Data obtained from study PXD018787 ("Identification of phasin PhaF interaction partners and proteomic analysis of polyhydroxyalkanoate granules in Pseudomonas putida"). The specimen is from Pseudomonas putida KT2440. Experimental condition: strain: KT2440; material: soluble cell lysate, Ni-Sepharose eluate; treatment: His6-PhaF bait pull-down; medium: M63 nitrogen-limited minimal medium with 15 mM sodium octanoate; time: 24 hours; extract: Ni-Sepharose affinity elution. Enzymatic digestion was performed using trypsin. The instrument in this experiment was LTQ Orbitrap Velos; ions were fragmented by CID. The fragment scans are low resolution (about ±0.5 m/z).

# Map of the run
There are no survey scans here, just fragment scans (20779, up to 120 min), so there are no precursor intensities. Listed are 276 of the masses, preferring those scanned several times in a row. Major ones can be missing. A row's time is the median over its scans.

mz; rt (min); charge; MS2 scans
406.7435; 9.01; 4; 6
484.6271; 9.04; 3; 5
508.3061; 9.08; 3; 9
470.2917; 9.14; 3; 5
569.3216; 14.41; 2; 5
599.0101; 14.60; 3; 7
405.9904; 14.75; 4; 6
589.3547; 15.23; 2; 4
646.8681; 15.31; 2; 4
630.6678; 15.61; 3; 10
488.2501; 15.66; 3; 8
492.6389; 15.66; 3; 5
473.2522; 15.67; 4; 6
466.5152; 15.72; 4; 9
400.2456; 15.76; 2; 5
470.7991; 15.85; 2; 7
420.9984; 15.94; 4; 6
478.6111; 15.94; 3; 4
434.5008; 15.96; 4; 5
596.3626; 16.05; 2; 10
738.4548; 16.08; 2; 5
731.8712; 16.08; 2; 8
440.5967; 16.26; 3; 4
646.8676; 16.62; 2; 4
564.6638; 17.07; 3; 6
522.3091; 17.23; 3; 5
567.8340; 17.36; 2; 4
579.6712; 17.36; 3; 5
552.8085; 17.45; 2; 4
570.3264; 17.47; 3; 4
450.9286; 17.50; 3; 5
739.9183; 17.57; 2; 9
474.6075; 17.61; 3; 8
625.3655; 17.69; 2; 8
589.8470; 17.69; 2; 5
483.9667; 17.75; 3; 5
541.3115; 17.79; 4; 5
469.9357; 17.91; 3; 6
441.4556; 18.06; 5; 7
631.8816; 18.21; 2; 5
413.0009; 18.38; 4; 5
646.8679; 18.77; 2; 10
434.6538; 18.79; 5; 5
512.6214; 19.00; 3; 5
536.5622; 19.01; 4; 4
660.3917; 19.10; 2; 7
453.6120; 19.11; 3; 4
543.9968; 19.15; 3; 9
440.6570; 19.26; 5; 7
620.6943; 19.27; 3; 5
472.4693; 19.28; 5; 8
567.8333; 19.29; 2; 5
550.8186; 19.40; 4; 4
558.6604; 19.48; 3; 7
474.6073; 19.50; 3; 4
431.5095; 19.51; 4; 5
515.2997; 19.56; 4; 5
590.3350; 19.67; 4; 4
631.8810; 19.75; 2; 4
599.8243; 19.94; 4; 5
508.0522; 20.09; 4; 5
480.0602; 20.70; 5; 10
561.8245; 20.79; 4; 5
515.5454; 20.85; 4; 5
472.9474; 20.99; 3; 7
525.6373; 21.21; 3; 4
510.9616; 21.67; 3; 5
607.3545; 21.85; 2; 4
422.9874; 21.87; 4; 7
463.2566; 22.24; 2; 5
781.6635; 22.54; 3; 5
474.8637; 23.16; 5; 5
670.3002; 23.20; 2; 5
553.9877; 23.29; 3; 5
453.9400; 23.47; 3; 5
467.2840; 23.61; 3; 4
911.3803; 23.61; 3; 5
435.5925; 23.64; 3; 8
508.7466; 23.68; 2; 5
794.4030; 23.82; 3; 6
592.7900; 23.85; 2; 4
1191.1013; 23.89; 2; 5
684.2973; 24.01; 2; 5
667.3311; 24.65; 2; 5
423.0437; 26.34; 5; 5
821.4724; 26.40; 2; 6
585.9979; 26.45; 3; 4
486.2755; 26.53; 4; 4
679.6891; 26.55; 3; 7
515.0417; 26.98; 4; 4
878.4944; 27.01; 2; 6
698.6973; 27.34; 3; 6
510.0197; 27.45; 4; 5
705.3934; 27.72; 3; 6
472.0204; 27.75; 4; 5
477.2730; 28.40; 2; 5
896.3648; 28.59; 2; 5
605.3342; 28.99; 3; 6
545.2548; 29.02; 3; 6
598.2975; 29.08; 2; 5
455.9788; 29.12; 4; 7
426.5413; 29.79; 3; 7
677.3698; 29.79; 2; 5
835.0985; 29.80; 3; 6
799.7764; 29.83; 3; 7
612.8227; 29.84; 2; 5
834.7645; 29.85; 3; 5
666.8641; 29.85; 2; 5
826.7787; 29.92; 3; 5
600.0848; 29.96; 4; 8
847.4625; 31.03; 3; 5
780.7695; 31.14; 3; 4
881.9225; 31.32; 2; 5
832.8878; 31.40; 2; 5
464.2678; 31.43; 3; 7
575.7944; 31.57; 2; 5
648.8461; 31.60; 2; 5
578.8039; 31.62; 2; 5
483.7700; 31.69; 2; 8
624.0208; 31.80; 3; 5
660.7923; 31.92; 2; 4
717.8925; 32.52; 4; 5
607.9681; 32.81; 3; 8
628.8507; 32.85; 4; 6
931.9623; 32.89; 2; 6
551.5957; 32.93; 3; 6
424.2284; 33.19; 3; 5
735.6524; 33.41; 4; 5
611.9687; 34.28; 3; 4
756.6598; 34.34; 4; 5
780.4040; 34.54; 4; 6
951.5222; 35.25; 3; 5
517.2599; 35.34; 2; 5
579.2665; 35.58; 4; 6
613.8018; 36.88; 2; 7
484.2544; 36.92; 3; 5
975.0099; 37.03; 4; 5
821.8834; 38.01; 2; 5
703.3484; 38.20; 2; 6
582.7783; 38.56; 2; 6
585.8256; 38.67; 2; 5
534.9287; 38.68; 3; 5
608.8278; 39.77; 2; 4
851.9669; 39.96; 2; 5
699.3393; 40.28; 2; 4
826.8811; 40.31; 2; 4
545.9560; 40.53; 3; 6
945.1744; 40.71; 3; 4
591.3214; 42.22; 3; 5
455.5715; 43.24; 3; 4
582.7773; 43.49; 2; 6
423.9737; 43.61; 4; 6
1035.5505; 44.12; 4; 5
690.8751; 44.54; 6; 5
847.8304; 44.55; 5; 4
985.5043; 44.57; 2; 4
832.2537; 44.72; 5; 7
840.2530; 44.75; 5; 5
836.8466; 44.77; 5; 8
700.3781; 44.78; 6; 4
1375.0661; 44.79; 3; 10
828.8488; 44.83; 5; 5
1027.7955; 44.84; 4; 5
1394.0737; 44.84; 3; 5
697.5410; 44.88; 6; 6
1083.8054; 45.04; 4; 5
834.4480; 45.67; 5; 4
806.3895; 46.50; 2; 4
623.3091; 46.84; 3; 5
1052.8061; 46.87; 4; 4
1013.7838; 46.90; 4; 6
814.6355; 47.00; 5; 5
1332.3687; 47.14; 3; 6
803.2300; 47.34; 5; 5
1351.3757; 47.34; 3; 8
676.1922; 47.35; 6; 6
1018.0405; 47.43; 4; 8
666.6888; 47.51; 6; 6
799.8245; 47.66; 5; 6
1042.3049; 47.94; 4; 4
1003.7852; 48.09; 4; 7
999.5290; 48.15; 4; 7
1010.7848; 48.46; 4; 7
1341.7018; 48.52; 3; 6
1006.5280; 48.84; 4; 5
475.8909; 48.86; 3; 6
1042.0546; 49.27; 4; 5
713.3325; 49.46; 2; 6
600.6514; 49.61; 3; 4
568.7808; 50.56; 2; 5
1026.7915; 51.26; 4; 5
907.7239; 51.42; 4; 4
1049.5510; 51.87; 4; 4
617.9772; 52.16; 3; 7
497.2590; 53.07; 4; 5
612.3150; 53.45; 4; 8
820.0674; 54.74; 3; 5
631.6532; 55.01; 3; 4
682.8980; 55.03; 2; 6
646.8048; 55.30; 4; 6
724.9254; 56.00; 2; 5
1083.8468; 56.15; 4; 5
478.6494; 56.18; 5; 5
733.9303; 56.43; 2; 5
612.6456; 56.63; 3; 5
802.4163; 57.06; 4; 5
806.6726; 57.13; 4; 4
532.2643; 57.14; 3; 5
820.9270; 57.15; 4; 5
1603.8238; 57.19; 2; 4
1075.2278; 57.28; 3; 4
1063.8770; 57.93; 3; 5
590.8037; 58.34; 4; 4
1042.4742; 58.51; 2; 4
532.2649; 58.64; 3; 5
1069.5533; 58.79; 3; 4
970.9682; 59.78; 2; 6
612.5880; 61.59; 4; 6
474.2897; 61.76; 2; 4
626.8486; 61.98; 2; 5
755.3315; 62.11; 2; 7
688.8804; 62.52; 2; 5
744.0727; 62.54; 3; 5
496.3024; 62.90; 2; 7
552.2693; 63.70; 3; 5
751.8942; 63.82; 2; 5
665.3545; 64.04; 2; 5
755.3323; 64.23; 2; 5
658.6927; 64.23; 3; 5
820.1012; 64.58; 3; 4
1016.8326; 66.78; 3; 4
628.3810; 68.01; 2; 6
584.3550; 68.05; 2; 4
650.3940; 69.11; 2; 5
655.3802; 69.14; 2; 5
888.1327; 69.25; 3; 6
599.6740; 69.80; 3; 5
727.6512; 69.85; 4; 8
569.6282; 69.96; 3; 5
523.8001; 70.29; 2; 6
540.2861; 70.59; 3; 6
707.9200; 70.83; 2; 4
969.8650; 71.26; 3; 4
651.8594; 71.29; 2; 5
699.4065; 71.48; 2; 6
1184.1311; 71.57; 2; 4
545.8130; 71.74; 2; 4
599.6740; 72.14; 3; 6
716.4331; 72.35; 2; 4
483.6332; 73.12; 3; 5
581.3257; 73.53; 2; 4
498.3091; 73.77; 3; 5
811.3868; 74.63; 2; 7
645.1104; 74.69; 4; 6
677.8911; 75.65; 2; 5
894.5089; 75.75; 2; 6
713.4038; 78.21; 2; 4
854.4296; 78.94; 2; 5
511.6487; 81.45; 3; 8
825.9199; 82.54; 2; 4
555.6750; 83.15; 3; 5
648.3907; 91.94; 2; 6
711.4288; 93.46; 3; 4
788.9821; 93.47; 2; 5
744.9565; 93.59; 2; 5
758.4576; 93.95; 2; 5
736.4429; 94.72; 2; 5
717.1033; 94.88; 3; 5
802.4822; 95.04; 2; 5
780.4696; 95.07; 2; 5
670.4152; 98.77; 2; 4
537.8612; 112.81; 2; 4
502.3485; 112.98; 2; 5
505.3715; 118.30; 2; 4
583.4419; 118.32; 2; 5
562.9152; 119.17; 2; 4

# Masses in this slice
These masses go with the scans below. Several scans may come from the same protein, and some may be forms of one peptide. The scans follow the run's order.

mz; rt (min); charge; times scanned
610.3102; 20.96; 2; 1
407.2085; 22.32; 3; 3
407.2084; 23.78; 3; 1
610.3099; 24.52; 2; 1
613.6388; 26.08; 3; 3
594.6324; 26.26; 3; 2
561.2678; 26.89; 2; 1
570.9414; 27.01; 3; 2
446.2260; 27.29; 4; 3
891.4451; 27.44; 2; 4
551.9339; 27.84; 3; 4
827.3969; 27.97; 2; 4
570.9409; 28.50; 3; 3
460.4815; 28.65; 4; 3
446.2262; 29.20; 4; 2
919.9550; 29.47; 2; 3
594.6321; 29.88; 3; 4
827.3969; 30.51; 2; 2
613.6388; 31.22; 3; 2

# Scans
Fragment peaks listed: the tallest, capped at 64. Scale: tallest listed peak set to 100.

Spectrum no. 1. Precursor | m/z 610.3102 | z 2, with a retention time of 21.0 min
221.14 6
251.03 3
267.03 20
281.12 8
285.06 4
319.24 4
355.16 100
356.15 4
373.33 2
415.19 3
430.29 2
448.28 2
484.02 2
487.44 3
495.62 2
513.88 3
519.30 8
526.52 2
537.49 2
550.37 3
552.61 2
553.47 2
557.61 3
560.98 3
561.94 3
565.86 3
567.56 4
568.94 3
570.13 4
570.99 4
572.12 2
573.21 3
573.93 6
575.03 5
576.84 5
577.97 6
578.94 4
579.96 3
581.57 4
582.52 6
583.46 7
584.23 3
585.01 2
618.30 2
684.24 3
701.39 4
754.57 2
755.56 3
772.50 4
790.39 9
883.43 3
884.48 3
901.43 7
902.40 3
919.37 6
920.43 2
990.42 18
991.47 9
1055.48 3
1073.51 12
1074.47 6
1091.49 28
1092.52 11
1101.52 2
Interpretation: KTAED[Carbamidomethyl]VAETAK
ID confidence: uncertain
Alternative assignments: KTAE[Carbamidomethyl]DVAETAK (outside chance)
Protein: Polyhydroxyalkanoate granule-associated protein GA2 (PP_5007, Q88D21), if the peptide is right
Annotated peaks (top candidate): {"319.24": "y3", "448.28": "y4", "519.30": "y5", "618.30": "y6", "684.24": "b6-NH3", "701.39": "b6", "790.39": "y7", "883.43": "b8-H2O", "884.48": "b8-NH3", "919.37": "y8", "920.43": "y8 iso1", "990.42": "y9", "991.47": "y9 iso1", "1055.48": "b10-H2O", "1073.51": "b10", "1091.49": "y10", "1092.52": "y10 iso1"}

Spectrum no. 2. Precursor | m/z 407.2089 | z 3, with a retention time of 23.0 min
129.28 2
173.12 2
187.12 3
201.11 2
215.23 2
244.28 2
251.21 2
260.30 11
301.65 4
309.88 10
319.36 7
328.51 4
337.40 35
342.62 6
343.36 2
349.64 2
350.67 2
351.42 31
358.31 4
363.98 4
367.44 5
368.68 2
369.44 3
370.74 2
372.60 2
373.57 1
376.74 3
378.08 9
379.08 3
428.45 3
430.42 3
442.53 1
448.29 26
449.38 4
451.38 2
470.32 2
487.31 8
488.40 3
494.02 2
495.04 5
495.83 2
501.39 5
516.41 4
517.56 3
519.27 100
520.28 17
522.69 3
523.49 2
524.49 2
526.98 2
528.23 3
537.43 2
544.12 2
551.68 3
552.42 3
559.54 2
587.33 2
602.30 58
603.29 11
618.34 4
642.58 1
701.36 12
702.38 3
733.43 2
Interpretation: K[Carbamidomethyl]TAEDVAETAK
ID confidence: outside chance
Alternative assignments: [Carbamidomethyl]-KTAEDVAETAK (outside chance); KTAE[Carbamidomethyl]DVAETAK (outside chance)
Protein: Polyhydroxyalkanoate granule-associated protein GA2 (PP_5007, Q88D21), if the peptide is right
Annotated peaks (top candidate): {"260.30": "y5^2", "309.88": "y6^2", "319.36": "y3", "351.42": "b6^2", "378.08": "b7-H2O^2 or b7-NH3^2", "448.29": "y4", "449.38": "y4 iso1", "487.31": "b4", "488.40": "b4 iso1", "519.27": "y5", "520.28": "y5 iso1", "602.30": "b5", "603.29": "b5 iso1", "618.34": "y6", "701.36": "b6", "702.38": "b6 iso1", "733.43": "y7"}

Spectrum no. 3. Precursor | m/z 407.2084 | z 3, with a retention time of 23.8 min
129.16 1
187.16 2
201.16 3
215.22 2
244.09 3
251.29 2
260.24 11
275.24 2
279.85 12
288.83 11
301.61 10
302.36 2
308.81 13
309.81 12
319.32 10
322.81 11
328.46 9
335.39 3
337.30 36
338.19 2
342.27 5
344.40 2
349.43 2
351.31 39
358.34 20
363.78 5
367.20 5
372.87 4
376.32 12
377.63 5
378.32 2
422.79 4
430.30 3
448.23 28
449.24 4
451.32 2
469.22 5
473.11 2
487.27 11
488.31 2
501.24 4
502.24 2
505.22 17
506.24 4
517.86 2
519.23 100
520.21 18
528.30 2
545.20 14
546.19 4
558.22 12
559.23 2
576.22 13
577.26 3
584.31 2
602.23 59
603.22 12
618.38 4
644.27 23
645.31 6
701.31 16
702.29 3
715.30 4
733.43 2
Interpretation: K[Carbamidomethyl]TAEDVAETAK
ID confidence: outside chance
Alternative assignments: [Carbamidomethyl]-KTAEDVAETAK (outside chance); KTAE[Carbamidomethyl]DVAETAK (outside chance)
Protein: Polyhydroxyalkanoate granule-associated protein GA2 (PP_5007, Q88D21), if the peptide is right
Annotated peaks (top candidate): {"201.16": "y2-NH3", "244.09": "b4^2", "260.24": "y5^2", "301.61": "b5^2", "319.32": "y3", "351.31": "b6^2", "358.34": "b3 or y7-H2O^2", "367.20": "y7^2", "430.30": "y4-H2O", "448.23": "y4", "449.24": "y4 iso1", "469.22": "b4-H2O", "487.27": "b4", "488.31": "b4 iso1", "519.23": "y5", "520.21": "y5 iso1", "584.31": "b5-H2O", "602.23": "b5", "603.22": "b5 iso1", "618.38": "y6", "701.31": "b6", "702.29": "b6 iso1", "733.43": "y7"}

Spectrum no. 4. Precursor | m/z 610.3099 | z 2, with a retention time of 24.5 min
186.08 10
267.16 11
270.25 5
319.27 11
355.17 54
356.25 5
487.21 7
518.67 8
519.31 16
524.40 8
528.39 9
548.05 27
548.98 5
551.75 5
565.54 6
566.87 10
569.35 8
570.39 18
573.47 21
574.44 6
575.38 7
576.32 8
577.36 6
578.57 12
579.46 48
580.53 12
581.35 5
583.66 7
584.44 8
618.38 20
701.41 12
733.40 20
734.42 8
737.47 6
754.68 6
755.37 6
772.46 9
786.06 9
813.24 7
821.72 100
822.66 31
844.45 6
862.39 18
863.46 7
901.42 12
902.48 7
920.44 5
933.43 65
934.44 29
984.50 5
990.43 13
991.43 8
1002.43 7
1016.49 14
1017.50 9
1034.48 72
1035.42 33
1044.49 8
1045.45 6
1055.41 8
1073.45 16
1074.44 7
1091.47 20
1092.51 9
Interpretation: K[Carbamidomethyl]TAEDVAETAK
ID confidence: uncertain
Alternative assignments: [Carbamidomethyl]-KTAEDVAETAK (uncertain)
Protein: Polyhydroxyalkanoate granule-associated protein GA2 (PP_5007, Q88D21)
Annotated peaks (top candidate): {"270.25": "b2-NH3", "319.27": "y3", "487.21": "b4", "519.31": "y5", "618.38": "y6", "701.41": "b6", "733.40": "y7", "734.42": "y7 iso1", "755.37": "b7-NH3", "772.46": "b7", "844.45": "y8-H2O", "862.39": "y8", "863.46": "y8 iso1", "901.42": "b8", "902.48": "b8 iso1", "933.43": "y9", "934.44": "y9 iso1", "984.50": "b9-H2O", "1002.43": "b9", "1016.49": "y10-H2O", "1034.48": "y10", "1035.42": "y10 iso1", "1073.45": "b10", "1074.44": "b10 iso1"}

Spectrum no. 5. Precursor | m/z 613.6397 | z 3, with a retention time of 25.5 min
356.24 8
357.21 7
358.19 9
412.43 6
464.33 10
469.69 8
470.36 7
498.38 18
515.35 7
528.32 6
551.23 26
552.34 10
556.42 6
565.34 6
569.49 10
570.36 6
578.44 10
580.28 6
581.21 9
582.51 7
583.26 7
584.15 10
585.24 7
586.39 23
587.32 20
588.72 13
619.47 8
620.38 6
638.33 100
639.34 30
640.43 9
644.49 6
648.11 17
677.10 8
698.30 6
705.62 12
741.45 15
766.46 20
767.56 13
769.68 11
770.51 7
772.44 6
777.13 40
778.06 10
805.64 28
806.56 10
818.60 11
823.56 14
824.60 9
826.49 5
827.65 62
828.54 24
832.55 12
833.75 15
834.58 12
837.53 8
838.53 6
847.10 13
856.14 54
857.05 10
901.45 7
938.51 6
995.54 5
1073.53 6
Interpretation: [Carbamidomethyl]-KTAEDVAETAKSSTTSR
ID confidence: outside chance
Alternative assignments: K[Carbamidomethyl]TAEDVAETAKSSTTSR (outside chance); KTAE[Carbamidomethyl]DVAETAKSSTTSR (outside chance)
Protein: Polyhydroxyalkanoate granule-associated protein GA2 (PP_5007, Q88D21), if the peptide is right
Annotated peaks (top candidate): {"358.19": "b3", "464.33": "y4", "469.69": "y9^2", "551.23": "y5", "552.34": "y5 iso1", "619.47": "y12^2", "638.33": "y6", "639.34": "y6 iso1", "677.10": "y13^2", "741.45": "y14^2", "766.46": "y7", "767.56": "y7 iso1", "772.44": "b7", "777.13": "y15^2", "818.60": "y16-H2O^2", "827.65": "y16^2", "837.53": "y8", "901.45": "b8", "938.51": "y9", "1073.53": "b10"}

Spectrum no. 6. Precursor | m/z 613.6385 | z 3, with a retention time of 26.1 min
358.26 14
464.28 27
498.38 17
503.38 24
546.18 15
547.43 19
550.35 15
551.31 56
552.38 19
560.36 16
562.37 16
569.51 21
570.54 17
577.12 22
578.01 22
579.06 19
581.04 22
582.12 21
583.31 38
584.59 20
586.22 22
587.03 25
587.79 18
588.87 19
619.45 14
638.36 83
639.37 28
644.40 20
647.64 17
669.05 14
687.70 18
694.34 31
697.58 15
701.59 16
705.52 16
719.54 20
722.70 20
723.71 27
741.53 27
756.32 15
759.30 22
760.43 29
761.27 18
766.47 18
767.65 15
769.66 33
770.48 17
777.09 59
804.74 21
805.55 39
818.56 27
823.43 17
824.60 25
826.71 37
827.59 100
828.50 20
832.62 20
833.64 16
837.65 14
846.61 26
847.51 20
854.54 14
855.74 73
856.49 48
Interpretation: unassigned

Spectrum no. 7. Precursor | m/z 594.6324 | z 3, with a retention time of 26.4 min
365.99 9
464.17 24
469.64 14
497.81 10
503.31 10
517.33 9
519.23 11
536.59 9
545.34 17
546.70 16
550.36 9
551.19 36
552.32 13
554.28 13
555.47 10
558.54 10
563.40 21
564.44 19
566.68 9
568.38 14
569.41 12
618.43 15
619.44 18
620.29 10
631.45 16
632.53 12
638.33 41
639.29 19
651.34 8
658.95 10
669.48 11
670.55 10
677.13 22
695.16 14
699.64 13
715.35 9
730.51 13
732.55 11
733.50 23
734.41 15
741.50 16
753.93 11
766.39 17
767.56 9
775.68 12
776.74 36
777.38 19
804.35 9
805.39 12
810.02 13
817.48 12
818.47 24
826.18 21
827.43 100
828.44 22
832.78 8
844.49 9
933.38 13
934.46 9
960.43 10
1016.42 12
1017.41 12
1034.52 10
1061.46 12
Interpretation: KTAEDVAETAKSSTTSR
ID confidence: secure
Protein: Polyhydroxyalkanoate granule-associated protein GA2 (PP_5007, Q88D21)
Annotated peaks: {"464.17": "y4", "469.64": "y9^2", "545.34": "b5", "551.19": "y5", "552.32": "y5 iso1", "619.44": "y12^2", "638.33": "y6", "639.29": "y6 iso1", "677.13": "y13^2", "715.35": "b7", "741.50": "y14^2", "766.39": "y7", "767.56": "y7 iso1", "776.74": "y15^2", "804.35": "b16^2", "827.43": "y16^2", "844.49": "b8", "1016.42": "b10"}

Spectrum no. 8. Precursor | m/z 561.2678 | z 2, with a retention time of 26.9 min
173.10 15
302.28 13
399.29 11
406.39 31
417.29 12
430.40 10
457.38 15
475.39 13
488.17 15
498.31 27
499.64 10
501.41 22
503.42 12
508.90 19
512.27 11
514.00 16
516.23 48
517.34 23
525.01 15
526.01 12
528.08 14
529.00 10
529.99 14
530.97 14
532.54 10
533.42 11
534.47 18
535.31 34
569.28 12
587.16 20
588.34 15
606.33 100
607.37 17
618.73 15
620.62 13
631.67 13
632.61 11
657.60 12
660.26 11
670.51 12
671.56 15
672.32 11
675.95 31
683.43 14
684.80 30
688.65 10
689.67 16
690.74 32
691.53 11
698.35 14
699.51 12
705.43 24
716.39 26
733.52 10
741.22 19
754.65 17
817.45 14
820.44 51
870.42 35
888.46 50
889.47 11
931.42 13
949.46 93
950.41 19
Interpretation: TAEDVAETAKS
ID confidence: secure
Protein: Polyhydroxyalkanoate granule-associated protein GA2 (PP_5007, Q88D21)
Annotated peaks: {"173.10": "b2", "302.28": "b3", "406.39": "y4", "417.29": "b4", "475.39": "y9^2", "498.31": "b5-H2O", "516.23": "b5", "535.31": "y5", "569.28": "b6-H2O", "606.33": "y6", "607.37": "y6 iso1", "698.35": "b7-H2O", "705.43": "y7", "716.39": "b7", "817.45": "b8", "820.44": "y8", "870.42": "b9-H2O", "888.46": "b9", "889.47": "b9 iso1", "949.46": "y9", "950.41": "y9 iso1"}

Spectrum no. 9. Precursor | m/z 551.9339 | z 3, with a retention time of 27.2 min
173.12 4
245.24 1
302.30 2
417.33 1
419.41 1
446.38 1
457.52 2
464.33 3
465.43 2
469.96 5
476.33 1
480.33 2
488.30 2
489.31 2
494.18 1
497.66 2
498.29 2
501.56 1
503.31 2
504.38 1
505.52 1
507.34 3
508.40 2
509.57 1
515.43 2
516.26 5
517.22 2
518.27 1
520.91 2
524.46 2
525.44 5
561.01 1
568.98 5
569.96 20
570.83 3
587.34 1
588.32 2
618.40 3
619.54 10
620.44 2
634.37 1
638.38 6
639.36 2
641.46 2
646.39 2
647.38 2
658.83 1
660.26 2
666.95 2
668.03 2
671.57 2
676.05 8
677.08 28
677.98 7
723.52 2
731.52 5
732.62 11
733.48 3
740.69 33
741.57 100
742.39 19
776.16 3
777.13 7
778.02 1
Relative to scan 7, the neutral mass is about 128.10 Da lighter. Shared peaks include scan 7's y4, y6, y9^2, y12^2, y13^2, y14^2 and y15^2. Shifted by that mass, divided by the ion's charge: that scan's b16^2 to 740.69 (b15^2 here).
Interpretation: TAEDVAETAKSSTTSR
ID confidence: secure
Protein: Polyhydroxyalkanoate granule-associated protein GA2 (PP_5007, Q88D21)
Annotated peaks: {"173.12": "b2", "464.33": "y4", "469.96": "y9^2", "498.29": "b5-H2O", "516.26": "b5", "517.22": "b5 iso1", "569.96": "y11^2", "619.54": "y12^2", "638.38": "y6", "639.36": "y6 iso1", "677.08": "y13^2", "732.62": "y14-H2O^2", "740.69": "b15^2", "741.57": "y14^2", "777.13": "y15^2"}

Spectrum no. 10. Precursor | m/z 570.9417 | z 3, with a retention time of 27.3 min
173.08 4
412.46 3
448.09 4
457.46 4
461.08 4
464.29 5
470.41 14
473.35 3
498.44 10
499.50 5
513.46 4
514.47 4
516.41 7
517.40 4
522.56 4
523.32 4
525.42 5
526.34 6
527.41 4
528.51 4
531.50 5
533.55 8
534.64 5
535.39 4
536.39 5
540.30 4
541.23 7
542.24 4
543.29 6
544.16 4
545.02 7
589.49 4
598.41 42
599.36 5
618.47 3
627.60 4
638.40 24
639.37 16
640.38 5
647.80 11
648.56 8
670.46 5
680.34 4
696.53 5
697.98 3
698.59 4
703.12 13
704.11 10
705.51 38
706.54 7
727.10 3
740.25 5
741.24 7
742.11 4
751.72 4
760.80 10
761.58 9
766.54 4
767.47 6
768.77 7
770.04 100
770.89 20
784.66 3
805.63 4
Interpretation: TAEDVAETAK[Carbamidomethyl]SSTTSR
ID confidence: uncertain
Alternative assignments: TAEDVAE[Carbamidomethyl]TAKSSTTSR (outside chance)
Protein: Polyhydroxyalkanoate granule-associated protein GA2 (PP_5007, Q88D21), if the peptide is right
Annotated peaks (top candidate): {"173.08": "b2", "464.29": "y4", "498.44": "y9^2", "598.41": "y11^2", "638.40": "y6", "647.80": "y12^2", "705.51": "y13^2", "760.80": "y14-H2O^2 or b15-NH3^2", "770.04": "y14^2"}

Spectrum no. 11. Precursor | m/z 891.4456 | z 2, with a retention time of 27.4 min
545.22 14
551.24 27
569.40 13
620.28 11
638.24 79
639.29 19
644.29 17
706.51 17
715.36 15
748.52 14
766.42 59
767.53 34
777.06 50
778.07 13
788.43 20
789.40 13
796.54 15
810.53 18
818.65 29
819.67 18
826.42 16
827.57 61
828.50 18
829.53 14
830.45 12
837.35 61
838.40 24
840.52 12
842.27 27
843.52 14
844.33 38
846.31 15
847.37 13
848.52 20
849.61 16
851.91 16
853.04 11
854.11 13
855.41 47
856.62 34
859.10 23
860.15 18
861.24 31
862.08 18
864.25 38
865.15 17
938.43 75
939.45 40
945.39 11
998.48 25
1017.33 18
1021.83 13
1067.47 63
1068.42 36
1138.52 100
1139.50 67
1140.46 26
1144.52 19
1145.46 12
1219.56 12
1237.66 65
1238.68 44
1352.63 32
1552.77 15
Same neutral mass as scan 7, at another charge. The peaks in common include scan 7's b5, b7, b8, y5, y6, y7, y15^2 and y16^2.
Interpretation: KTAEDVAETAKSSTTSR
ID confidence: secure
Protein: Polyhydroxyalkanoate granule-associated protein GA2 (PP_5007, Q88D21)
Annotated peaks: {"545.22": "b5", "551.24": "y5", "620.28": "y6-H2O", "638.24": "y6", "639.29": "y6 iso1", "644.29": "b6", "715.36": "b7", "766.42": "y7", "767.53": "y7 iso1", "777.06": "y15^2", "826.42": "b8-H2O", "827.57": "y16^2", "837.35": "y8", "838.40": "y8 iso1", "844.33": "b8", "938.43": "y9", "939.45": "y9 iso1", "945.39": "b9", "998.48": "b10-H2O", "1067.47": "y10", "1068.42": "y10 iso1", "1138.52": "y11", "1139.50": "y11 iso1", "1144.52": "b11", "1145.46": "b11 iso1", "1219.56": "y12-H2O", "1237.66": "y12", "1238.68": "y12 iso1", "1352.63": "y13", "1552.77": "y15"}

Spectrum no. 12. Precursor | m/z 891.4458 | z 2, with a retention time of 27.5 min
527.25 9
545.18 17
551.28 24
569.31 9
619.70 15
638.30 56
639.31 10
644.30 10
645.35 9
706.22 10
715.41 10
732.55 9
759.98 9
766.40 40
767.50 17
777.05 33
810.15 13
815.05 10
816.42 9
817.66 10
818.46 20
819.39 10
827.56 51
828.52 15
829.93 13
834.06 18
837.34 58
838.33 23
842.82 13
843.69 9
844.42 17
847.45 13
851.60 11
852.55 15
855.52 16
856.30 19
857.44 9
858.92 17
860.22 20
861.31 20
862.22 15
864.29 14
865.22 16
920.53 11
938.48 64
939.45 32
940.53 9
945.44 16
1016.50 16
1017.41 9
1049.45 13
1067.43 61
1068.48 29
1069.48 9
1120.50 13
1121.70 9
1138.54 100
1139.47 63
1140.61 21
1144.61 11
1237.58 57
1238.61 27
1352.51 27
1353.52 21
Same precursor as scan 11 and at about the same time. Shared peaks include that scan's y8, y9, y10, y11, y12, y13, y15^2 and y16^2.
Interpretation: KTAEDVAETAKSSTTSR
ID confidence: secure
Protein: Polyhydroxyalkanoate granule-associated protein GA2 (PP_5007, Q88D21)
Annotated peaks: {"527.25": "b5-H2O", "545.18": "b5", "551.28": "y5", "638.30": "y6", "639.31": "y6 iso1", "644.30": "b6", "715.41": "b7", "766.40": "y7", "767.50": "y7 iso1", "777.05": "y15^2", "816.42": "a8", "827.56": "y16^2", "837.34": "y8", "838.33": "y8 iso1", "844.42": "b8", "938.48": "y9", "939.45": "y9 iso1", "945.44": "b9", "1016.50": "b10", "1017.41": "b10 iso1", "1049.45": "y10-H2O", "1067.43": "y10", "1068.48": "y10 iso1", "1120.50": "y11-H2O", "1138.54": "y11", "1139.47": "y11 iso1", "1144.61": "b11", "1237.58": "y12", "1238.61": "y12 iso1", "1352.51": "y13", "1353.52": "y13 iso1"}

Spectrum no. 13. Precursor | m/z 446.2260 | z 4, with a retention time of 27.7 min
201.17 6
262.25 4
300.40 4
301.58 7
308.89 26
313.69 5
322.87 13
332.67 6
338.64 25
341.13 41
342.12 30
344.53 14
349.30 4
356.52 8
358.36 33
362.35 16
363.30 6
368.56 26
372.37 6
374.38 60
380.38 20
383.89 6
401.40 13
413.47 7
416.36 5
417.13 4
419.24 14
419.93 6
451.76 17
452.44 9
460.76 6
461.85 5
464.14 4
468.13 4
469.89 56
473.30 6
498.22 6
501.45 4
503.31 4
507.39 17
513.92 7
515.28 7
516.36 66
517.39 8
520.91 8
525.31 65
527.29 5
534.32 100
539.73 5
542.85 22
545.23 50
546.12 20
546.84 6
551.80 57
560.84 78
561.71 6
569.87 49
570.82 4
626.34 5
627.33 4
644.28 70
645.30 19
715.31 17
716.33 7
The same neutral mass as scan 7, in a different charge state. The peaks in common include scan 7's b5, b7 and y9^2.
Interpretation: KTAEDVAETAKSSTTSR
ID confidence: secure
Protein: Polyhydroxyalkanoate granule-associated protein GA2 (PP_5007, Q88D21)
Annotated peaks: {"262.25": "y2", "322.87": "b6^2", "358.36": "b7^2", "380.38": "y11^3", "419.24": "y8^2", "451.76": "y13^3", "469.89": "y9^2", "534.32": "y10^2", "545.23": "b5", "546.12": "b5 iso1", "569.87": "y11^2", "644.28": "b6", "645.30": "b6 iso1", "715.31": "b7", "716.33": "b7 iso1"}

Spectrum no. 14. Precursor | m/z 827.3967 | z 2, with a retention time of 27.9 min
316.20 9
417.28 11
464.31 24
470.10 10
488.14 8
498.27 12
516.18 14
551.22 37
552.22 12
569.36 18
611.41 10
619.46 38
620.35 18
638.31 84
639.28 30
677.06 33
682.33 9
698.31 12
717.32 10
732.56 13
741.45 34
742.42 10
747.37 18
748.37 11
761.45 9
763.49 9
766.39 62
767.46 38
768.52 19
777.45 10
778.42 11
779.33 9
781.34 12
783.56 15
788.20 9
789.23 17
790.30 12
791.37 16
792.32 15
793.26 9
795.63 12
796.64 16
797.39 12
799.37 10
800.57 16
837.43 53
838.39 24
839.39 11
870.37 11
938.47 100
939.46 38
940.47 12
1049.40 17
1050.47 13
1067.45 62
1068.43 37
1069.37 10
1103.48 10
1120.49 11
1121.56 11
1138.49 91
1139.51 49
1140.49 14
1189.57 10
The same neutral mass as scan 9, at another charge. Recurring here: scan 9's b5, y4, y6, y12^2, y13^2 and y14^2.
Interpretation: TAEDVAETAKSSTTSR
ID confidence: secure
Protein: Polyhydroxyalkanoate granule-associated protein GA2 (PP_5007, Q88D21)
Annotated peaks: {"417.28": "b4", "464.31": "y4", "488.14": "a5", "498.27": "b5-H2O", "516.18": "b5", "551.22": "y5", "552.22": "y5 iso1", "619.46": "y12^2", "638.31": "y6", "639.28": "y6 iso1", "677.06": "y13^2", "698.31": "b7-H2O", "741.45": "y14^2", "766.39": "y7", "767.46": "y7 iso1", "799.37": "b8-H2O", "837.43": "y8", "838.39": "y8 iso1", "870.37": "b9-H2O", "938.47": "y9", "939.46": "y9 iso1", "1067.45": "y10", "1068.43": "y10 iso1", "1103.48": "b11", "1121.56": "y11-NH3", "1138.49": "y11", "1139.51": "y11 iso1"}

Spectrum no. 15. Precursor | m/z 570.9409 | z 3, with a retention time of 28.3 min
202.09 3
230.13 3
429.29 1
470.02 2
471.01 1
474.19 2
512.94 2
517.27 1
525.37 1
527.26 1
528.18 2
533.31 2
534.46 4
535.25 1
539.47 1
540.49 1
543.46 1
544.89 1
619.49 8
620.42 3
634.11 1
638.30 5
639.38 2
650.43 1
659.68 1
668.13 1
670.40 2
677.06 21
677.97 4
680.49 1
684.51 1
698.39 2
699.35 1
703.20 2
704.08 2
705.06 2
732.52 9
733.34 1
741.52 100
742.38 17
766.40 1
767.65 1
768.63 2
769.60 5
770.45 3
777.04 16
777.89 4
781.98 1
Interpretation: unknown

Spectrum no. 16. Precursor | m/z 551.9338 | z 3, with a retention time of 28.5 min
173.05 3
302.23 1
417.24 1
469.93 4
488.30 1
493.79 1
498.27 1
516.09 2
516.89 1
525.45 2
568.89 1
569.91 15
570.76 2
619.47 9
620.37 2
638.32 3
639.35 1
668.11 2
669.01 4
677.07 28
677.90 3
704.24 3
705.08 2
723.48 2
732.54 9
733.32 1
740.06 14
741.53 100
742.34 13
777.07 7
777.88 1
The same precursor as scan 9. Recurring here: scan 9's b5, y6, y9^2, y11^2, y12^2, y13^2, y14^2 and y15^2.
Interpretation: TAEDVAETAKSSTTSR
ID confidence: secure
Protein: Polyhydroxyalkanoate granule-associated protein GA2 (PP_5007, Q88D21)
Annotated peaks: {"173.05": "b2", "469.93": "y9^2", "516.09": "b5", "569.91": "y11^2", "619.47": "y12^2", "638.32": "y6", "639.35": "y6 iso1", "677.07": "y13^2", "732.54": "y14-H2O^2", "740.06": "b15^2", "741.53": "y14^2", "777.07": "y15^2"}

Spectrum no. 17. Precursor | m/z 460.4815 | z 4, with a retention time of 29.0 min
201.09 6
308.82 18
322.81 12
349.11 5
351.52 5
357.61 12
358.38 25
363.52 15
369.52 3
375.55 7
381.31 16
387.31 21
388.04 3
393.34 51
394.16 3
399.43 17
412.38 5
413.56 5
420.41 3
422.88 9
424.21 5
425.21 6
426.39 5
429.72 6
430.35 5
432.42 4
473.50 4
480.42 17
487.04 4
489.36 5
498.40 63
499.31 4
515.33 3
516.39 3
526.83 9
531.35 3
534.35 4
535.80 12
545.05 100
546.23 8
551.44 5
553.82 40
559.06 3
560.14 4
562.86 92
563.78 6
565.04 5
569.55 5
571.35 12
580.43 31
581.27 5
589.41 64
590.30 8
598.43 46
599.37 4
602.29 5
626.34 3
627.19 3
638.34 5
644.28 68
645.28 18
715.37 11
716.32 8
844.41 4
Relative to scan 12, this peptide measures about 57.02 Da heavier. Shared peaks include scan 12's b5, b6, b7, b8 and y6.
Interpretation: KTAEDVAETAK[Carbamidomethyl]SSTTSR
ID confidence: favoured
Protein: Polyhydroxyalkanoate granule-associated protein GA2 (PP_5007, Q88D21), if the peptide is right
Annotated peaks: {"322.81": "b6^2", "358.38": "b7^2", "399.43": "y11^3", "422.88": "b8^2", "498.40": "y9^2", "526.83": "b15^3", "545.05": "b5", "546.23": "b5 iso1", "562.86": "y10^2", "571.35": "y16^3", "598.43": "y11^2", "626.34": "b6-H2O", "638.34": "y6", "644.28": "b6", "645.28": "b6 iso1", "715.37": "b7", "844.41": "b8"}

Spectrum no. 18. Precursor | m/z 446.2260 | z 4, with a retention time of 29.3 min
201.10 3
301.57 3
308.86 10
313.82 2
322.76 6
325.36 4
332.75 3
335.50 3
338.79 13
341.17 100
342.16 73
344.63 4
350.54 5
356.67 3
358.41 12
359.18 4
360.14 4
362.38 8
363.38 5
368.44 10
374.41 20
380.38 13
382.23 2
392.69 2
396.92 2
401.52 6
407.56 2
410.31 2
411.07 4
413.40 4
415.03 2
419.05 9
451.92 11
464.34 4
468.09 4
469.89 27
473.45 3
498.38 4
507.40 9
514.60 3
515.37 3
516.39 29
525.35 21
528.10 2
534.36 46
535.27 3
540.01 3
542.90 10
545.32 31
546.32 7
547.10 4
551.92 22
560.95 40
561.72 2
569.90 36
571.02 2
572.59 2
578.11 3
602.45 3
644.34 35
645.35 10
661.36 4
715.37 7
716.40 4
The same precursor as scan 13, but 2 min later. Shared peaks include that scan's b7, b7^2, y8^2, y9^2, y10^2, y11^2, y11^3 and y13^3.
Interpretation: KTAEDVAETAKSSTTSR
ID confidence: secure
Protein: Polyhydroxyalkanoate granule-associated protein GA2 (PP_5007, Q88D21)
Annotated peaks: {"358.41": "b7^2", "380.38": "y11^3", "419.05": "y8^2", "451.92": "y13^3", "469.89": "y9^2", "525.35": "y10-H2O^2", "534.36": "y10^2", "545.32": "b5", "546.32": "b5 iso1", "560.95": "y11-H2O^2", "569.90": "y11^2", "644.34": "b6", "645.35": "b6 iso1", "715.37": "b7"}

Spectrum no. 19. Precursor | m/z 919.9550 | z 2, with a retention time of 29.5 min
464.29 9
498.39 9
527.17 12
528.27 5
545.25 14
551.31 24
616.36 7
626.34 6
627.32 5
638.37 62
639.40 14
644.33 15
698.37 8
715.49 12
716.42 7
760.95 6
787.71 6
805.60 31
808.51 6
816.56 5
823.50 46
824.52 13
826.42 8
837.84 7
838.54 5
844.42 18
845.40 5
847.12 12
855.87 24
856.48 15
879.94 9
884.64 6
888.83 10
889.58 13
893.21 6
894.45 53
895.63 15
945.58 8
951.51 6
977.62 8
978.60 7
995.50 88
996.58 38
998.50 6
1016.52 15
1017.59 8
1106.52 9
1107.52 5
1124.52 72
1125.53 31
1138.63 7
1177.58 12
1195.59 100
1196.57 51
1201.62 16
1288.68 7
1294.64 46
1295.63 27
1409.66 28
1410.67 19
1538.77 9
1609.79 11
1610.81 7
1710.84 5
Relative to scan 12, the neutral mass is about 57.02 Da heavier. Shared peaks include that scan's b5, b6, b7, b8, b9, b10, y5 and y6. Moved by the same mass: scan 12's b11 to 1201.62, y7 to 823.50, y8 to 894.45, y9 to 995.50, y10 to 1124.52.
Interpretation: KTAEDVAETAK[Carbamidomethyl]SSTTSR
ID confidence: probable
Protein: Polyhydroxyalkanoate granule-associated protein GA2 (PP_5007, Q88D21)
Annotated peaks: {"464.29": "y4", "498.39": "y9^2", "527.17": "b5-H2O", "545.25": "b5", "551.31": "y5", "616.36": "a6", "626.34": "b6-H2O", "638.37": "y6", "639.40": "y6 iso1", "644.33": "b6", "698.37": "b7-NH3", "715.49": "b7", "716.42": "b7 iso1", "760.95": "y14-H2O^2", "805.60": "y15^2", "823.50": "y7", "824.52": "y7 iso1", "826.42": "b8-H2O", "844.42": "b8", "845.40": "b8 iso1", "847.12": "y16-H2O^2", "855.87": "y16^2", "894.45": "y8", "895.63": "y8 iso1", "945.58": "b9", "977.62": "y9-H2O", "995.50": "y9", "996.58": "y9 iso1", "998.50": "b10-H2O", "1016.52": "b10", "1017.59": "b10 iso1", "1106.52": "y10-H2O", "1124.52": "y10", "1125.53": "y10 iso1", "1177.58": "y11-H2O", "1195.59": "y11", "1196.57": "y11 iso1", "1201.62": "b11", "1288.68": "b12", "1294.64": "y12", "1295.63": "y12 iso1", "1409.66": "y13", "1410.67": "y13 iso1", "1538.77": "y14", "1609.79": "y15", "1610.81": "y15 iso1", "1710.84": "y16"}

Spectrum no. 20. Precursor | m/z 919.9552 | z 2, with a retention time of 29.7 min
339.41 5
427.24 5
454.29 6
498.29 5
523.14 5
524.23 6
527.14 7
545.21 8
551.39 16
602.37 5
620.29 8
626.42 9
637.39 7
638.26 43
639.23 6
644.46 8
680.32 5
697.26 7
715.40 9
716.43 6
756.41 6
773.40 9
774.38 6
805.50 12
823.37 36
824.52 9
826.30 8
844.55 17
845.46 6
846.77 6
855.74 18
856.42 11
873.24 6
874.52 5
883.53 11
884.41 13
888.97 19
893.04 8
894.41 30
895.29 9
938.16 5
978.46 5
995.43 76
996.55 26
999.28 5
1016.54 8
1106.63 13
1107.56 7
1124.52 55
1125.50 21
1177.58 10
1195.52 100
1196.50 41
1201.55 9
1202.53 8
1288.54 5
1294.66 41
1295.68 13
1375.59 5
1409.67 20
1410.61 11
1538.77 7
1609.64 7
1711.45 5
Same precursor as scan 19 and at about the same time. Shared peaks include that scan's y10, y11, y12, y13, y14, y15, y15^2 and y16^2.
Interpretation: KTAEDVAETAK[Carbamidomethyl]SSTTSR
ID confidence: probable
Protein: Polyhydroxyalkanoate granule-associated protein GA2 (PP_5007, Q88D21)
Annotated peaks: {"498.29": "y9^2", "527.14": "b5-H2O", "545.21": "b5", "551.39": "y5", "620.29": "y6-H2O", "638.26": "y6", "639.23": "y6 iso1", "644.46": "b6", "697.26": "b7-H2O", "715.40": "b7", "805.50": "y15^2", "823.37": "y7", "824.52": "y7 iso1", "826.30": "b8-H2O", "844.55": "b8", "845.46": "b8 iso1", "855.74": "y16^2", "894.41": "y8", "895.29": "y8 iso1", "978.46": "y9-NH3", "995.43": "y9", "996.55": "y9 iso1", "999.28": "b10-NH3", "1016.54": "b10", "1124.52": "y10", "1125.50": "y10 iso1", "1177.58": "y11-H2O", "1195.52": "y11", "1196.50": "y11 iso1", "1201.55": "b11", "1202.53": "b11 iso1", "1288.54": "b12", "1294.66": "y12", "1295.68": "y12 iso1", "1375.59": "b13", "1409.67": "y13", "1410.61": "y13 iso1", "1538.77": "y14", "1609.64": "y15"}

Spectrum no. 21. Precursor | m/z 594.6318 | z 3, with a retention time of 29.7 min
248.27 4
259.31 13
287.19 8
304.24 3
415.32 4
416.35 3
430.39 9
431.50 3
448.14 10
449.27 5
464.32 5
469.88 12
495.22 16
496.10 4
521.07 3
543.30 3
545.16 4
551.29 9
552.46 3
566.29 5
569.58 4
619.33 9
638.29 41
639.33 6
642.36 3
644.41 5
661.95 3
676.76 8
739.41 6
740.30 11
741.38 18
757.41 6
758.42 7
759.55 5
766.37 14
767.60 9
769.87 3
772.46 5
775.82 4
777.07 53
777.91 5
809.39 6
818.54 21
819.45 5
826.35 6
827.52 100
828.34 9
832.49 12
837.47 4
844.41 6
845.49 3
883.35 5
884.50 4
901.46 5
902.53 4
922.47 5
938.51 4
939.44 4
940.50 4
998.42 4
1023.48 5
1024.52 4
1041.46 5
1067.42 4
Same precursor as scan 7, but 3 min later. The peaks in common include that scan's y5, y6, y7, y9^2, y12^2, y14^2, y15^2 and y16^2.
Interpretation: KTAEDVAETAKSSTTSR
ID confidence: secure
Protein: Polyhydroxyalkanoate granule-associated protein GA2 (PP_5007, Q88D21)
Annotated peaks: {"430.39": "b4", "431.50": "b4 iso1", "469.88": "y9^2", "551.29": "y5", "552.46": "y5 iso1", "619.33": "y12^2", "638.29": "y6", "639.33": "y6 iso1", "644.41": "b6", "741.38": "y14^2", "766.37": "y7", "777.07": "y15^2", "818.54": "y16-H2O^2", "827.52": "y16^2", "837.47": "y8", "844.41": "b8", "845.49": "b8 iso1", "938.51": "y9"}

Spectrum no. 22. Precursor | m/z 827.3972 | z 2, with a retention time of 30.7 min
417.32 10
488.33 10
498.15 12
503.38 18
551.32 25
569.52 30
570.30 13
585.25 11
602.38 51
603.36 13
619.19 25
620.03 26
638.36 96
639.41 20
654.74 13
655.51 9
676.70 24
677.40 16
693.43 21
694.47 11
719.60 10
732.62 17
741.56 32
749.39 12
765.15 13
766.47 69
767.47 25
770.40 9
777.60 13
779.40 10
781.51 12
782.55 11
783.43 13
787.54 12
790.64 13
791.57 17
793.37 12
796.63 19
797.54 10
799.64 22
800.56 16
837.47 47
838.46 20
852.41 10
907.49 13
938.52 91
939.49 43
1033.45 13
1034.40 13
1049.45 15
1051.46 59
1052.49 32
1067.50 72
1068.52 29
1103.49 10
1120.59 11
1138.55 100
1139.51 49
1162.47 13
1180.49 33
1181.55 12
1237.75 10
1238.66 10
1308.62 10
Same precursor as scan 14, but 3 min later. Recurring here: scan 14's y5, y6, y7, y8, y9, y10, y11 and y14^2.
Interpretation: TAEDVAETAKSSTTSR
ID confidence: secure
Protein: Polyhydroxyalkanoate granule-associated protein GA2 (PP_5007, Q88D21)
Annotated peaks: {"417.32": "b4", "488.33": "a5", "498.15": "b5-H2O", "551.32": "y5", "638.36": "y6", "639.41": "y6 iso1", "741.56": "y14^2", "749.39": "y7-NH3", "766.47": "y7", "767.47": "y7 iso1", "837.47": "y8", "838.46": "y8 iso1", "938.52": "y9", "939.49": "y9 iso1", "1067.50": "y10", "1068.52": "y10 iso1", "1103.49": "b11", "1120.59": "y11-H2O", "1138.55": "y11", "1139.51": "y11 iso1", "1237.75": "y12", "1238.66": "y12 iso1"}

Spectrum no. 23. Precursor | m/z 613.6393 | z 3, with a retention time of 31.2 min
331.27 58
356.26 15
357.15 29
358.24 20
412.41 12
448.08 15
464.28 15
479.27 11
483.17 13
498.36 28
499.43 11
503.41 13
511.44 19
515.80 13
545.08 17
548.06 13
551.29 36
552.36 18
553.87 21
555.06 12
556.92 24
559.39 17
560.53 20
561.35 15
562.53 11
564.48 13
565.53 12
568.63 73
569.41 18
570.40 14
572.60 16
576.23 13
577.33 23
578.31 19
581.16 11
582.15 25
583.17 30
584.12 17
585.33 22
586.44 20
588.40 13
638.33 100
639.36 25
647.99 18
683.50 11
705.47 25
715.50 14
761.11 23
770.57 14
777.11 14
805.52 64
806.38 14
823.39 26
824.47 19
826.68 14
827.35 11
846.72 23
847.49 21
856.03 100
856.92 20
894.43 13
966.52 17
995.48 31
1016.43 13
Same neutral mass as scan 20, in a different charge state, but 2 min later. Shared peaks include scan 20's y5, y6, y7, y8, y9, y9^2, y15^2 and y16^2.
Interpretation: KTAEDVAETAK[Carbamidomethyl]SSTTSR
ID confidence: favoured
Protein: Polyhydroxyalkanoate granule-associated protein GA2 (PP_5007, Q88D21), if the peptide is right
Annotated peaks: {"464.28": "y4", "498.36": "y9^2", "551.29": "y5", "552.36": "y5 iso1", "638.33": "y6", "639.36": "y6 iso1", "647.99": "y12^2", "705.47": "y13^2", "715.50": "b7", "805.52": "y15^2", "823.39": "y7", "856.03": "y16^2", "894.43": "y8", "995.48": "y9", "1016.43": "b10"}

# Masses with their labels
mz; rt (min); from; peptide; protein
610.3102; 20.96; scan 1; KTAED[Carbamidomethyl]VAETAK (uncertain); Polyhydroxyalkanoate granule-associated protein GA2 (Q88D21), if the peptide is right
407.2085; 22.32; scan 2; K[Carbamidomethyl]TAEDVAETAK (only a guess); Polyhydroxyalkanoate granule-associated protein GA2 (Q88D21), if the peptide is right
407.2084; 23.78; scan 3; K[Carbamidomethyl]TAEDVAETAK (only a guess); Polyhydroxyalkanoate granule-associated protein GA2 (Q88D21), if the peptide is right
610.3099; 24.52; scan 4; K[Carbamidomethyl]TAEDVAETAK (site uncertain); Polyhydroxyalkanoate granule-associated protein GA2 (Q88D21)
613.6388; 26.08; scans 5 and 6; [Carbamidomethyl]-KTAEDVAETAKSSTTSR (only a guess); Polyhydroxyalkanoate granule-associated protein GA2 (Q88D21), if the peptide is right
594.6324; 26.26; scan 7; KTAEDVAETAKSSTTSR; Polyhydroxyalkanoate granule-associated protein GA2 (Q88D21)
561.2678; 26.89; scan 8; TAEDVAETAKS; Polyhydroxyalkanoate granule-associated protein GA2 (Q88D21)
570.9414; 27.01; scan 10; TAEDVAETAK[Carbamidomethyl]SSTTSR (only a guess); Polyhydroxyalkanoate granule-associated protein GA2 (Q88D21), if the peptide is right
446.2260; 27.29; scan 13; KTAEDVAETAKSSTTSR; Polyhydroxyalkanoate granule-associated protein GA2 (Q88D21)
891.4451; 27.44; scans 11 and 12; KTAEDVAETAKSSTTSR; Polyhydroxyalkanoate granule-associated protein GA2 (Q88D21)
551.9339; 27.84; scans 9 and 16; TAEDVAETAKSSTTSR; Polyhydroxyalkanoate granule-associated protein GA2 (Q88D21)
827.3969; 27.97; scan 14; TAEDVAETAKSSTTSR; Polyhydroxyalkanoate granule-associated protein GA2 (Q88D21)
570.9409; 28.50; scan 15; unassigned; -
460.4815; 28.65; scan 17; KTAEDVAETAK[Carbamidomethyl]SSTTSR (uncertain); Polyhydroxyalkanoate granule-associated protein GA2 (Q88D21), if the peptide is right
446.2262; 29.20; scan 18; KTAEDVAETAKSSTTSR; Polyhydroxyalkanoate granule-associated protein GA2 (Q88D21)
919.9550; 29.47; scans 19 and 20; KTAEDVAETAK[Carbamidomethyl]SSTTSR; Polyhydroxyalkanoate granule-associated protein GA2 (Q88D21)
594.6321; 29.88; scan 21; KTAEDVAETAKSSTTSR; Polyhydroxyalkanoate granule-associated protein GA2 (Q88D21)
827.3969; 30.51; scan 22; TAEDVAETAKSSTTSR; Polyhydroxyalkanoate granule-associated protein GA2 (Q88D21)
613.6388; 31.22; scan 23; KTAEDVAETAK[Carbamidomethyl]SSTTSR (uncertain); Polyhydroxyalkanoate granule-associated protein GA2 (Q88D21), if the peptide is right

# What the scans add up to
- Scans 4, 7, 8, 9, 11, 12, 13, 14, 16, 18, 19, 20, 21 and 22: 4 peptides of Polyhydroxyalkanoate granule-associated protein GA2 (PP_5007, Q88D21). These scans cover residues 60-76 of its 261 residues. Scans 1, 2, 3, 5, 10, 17 and 23 may belong here too.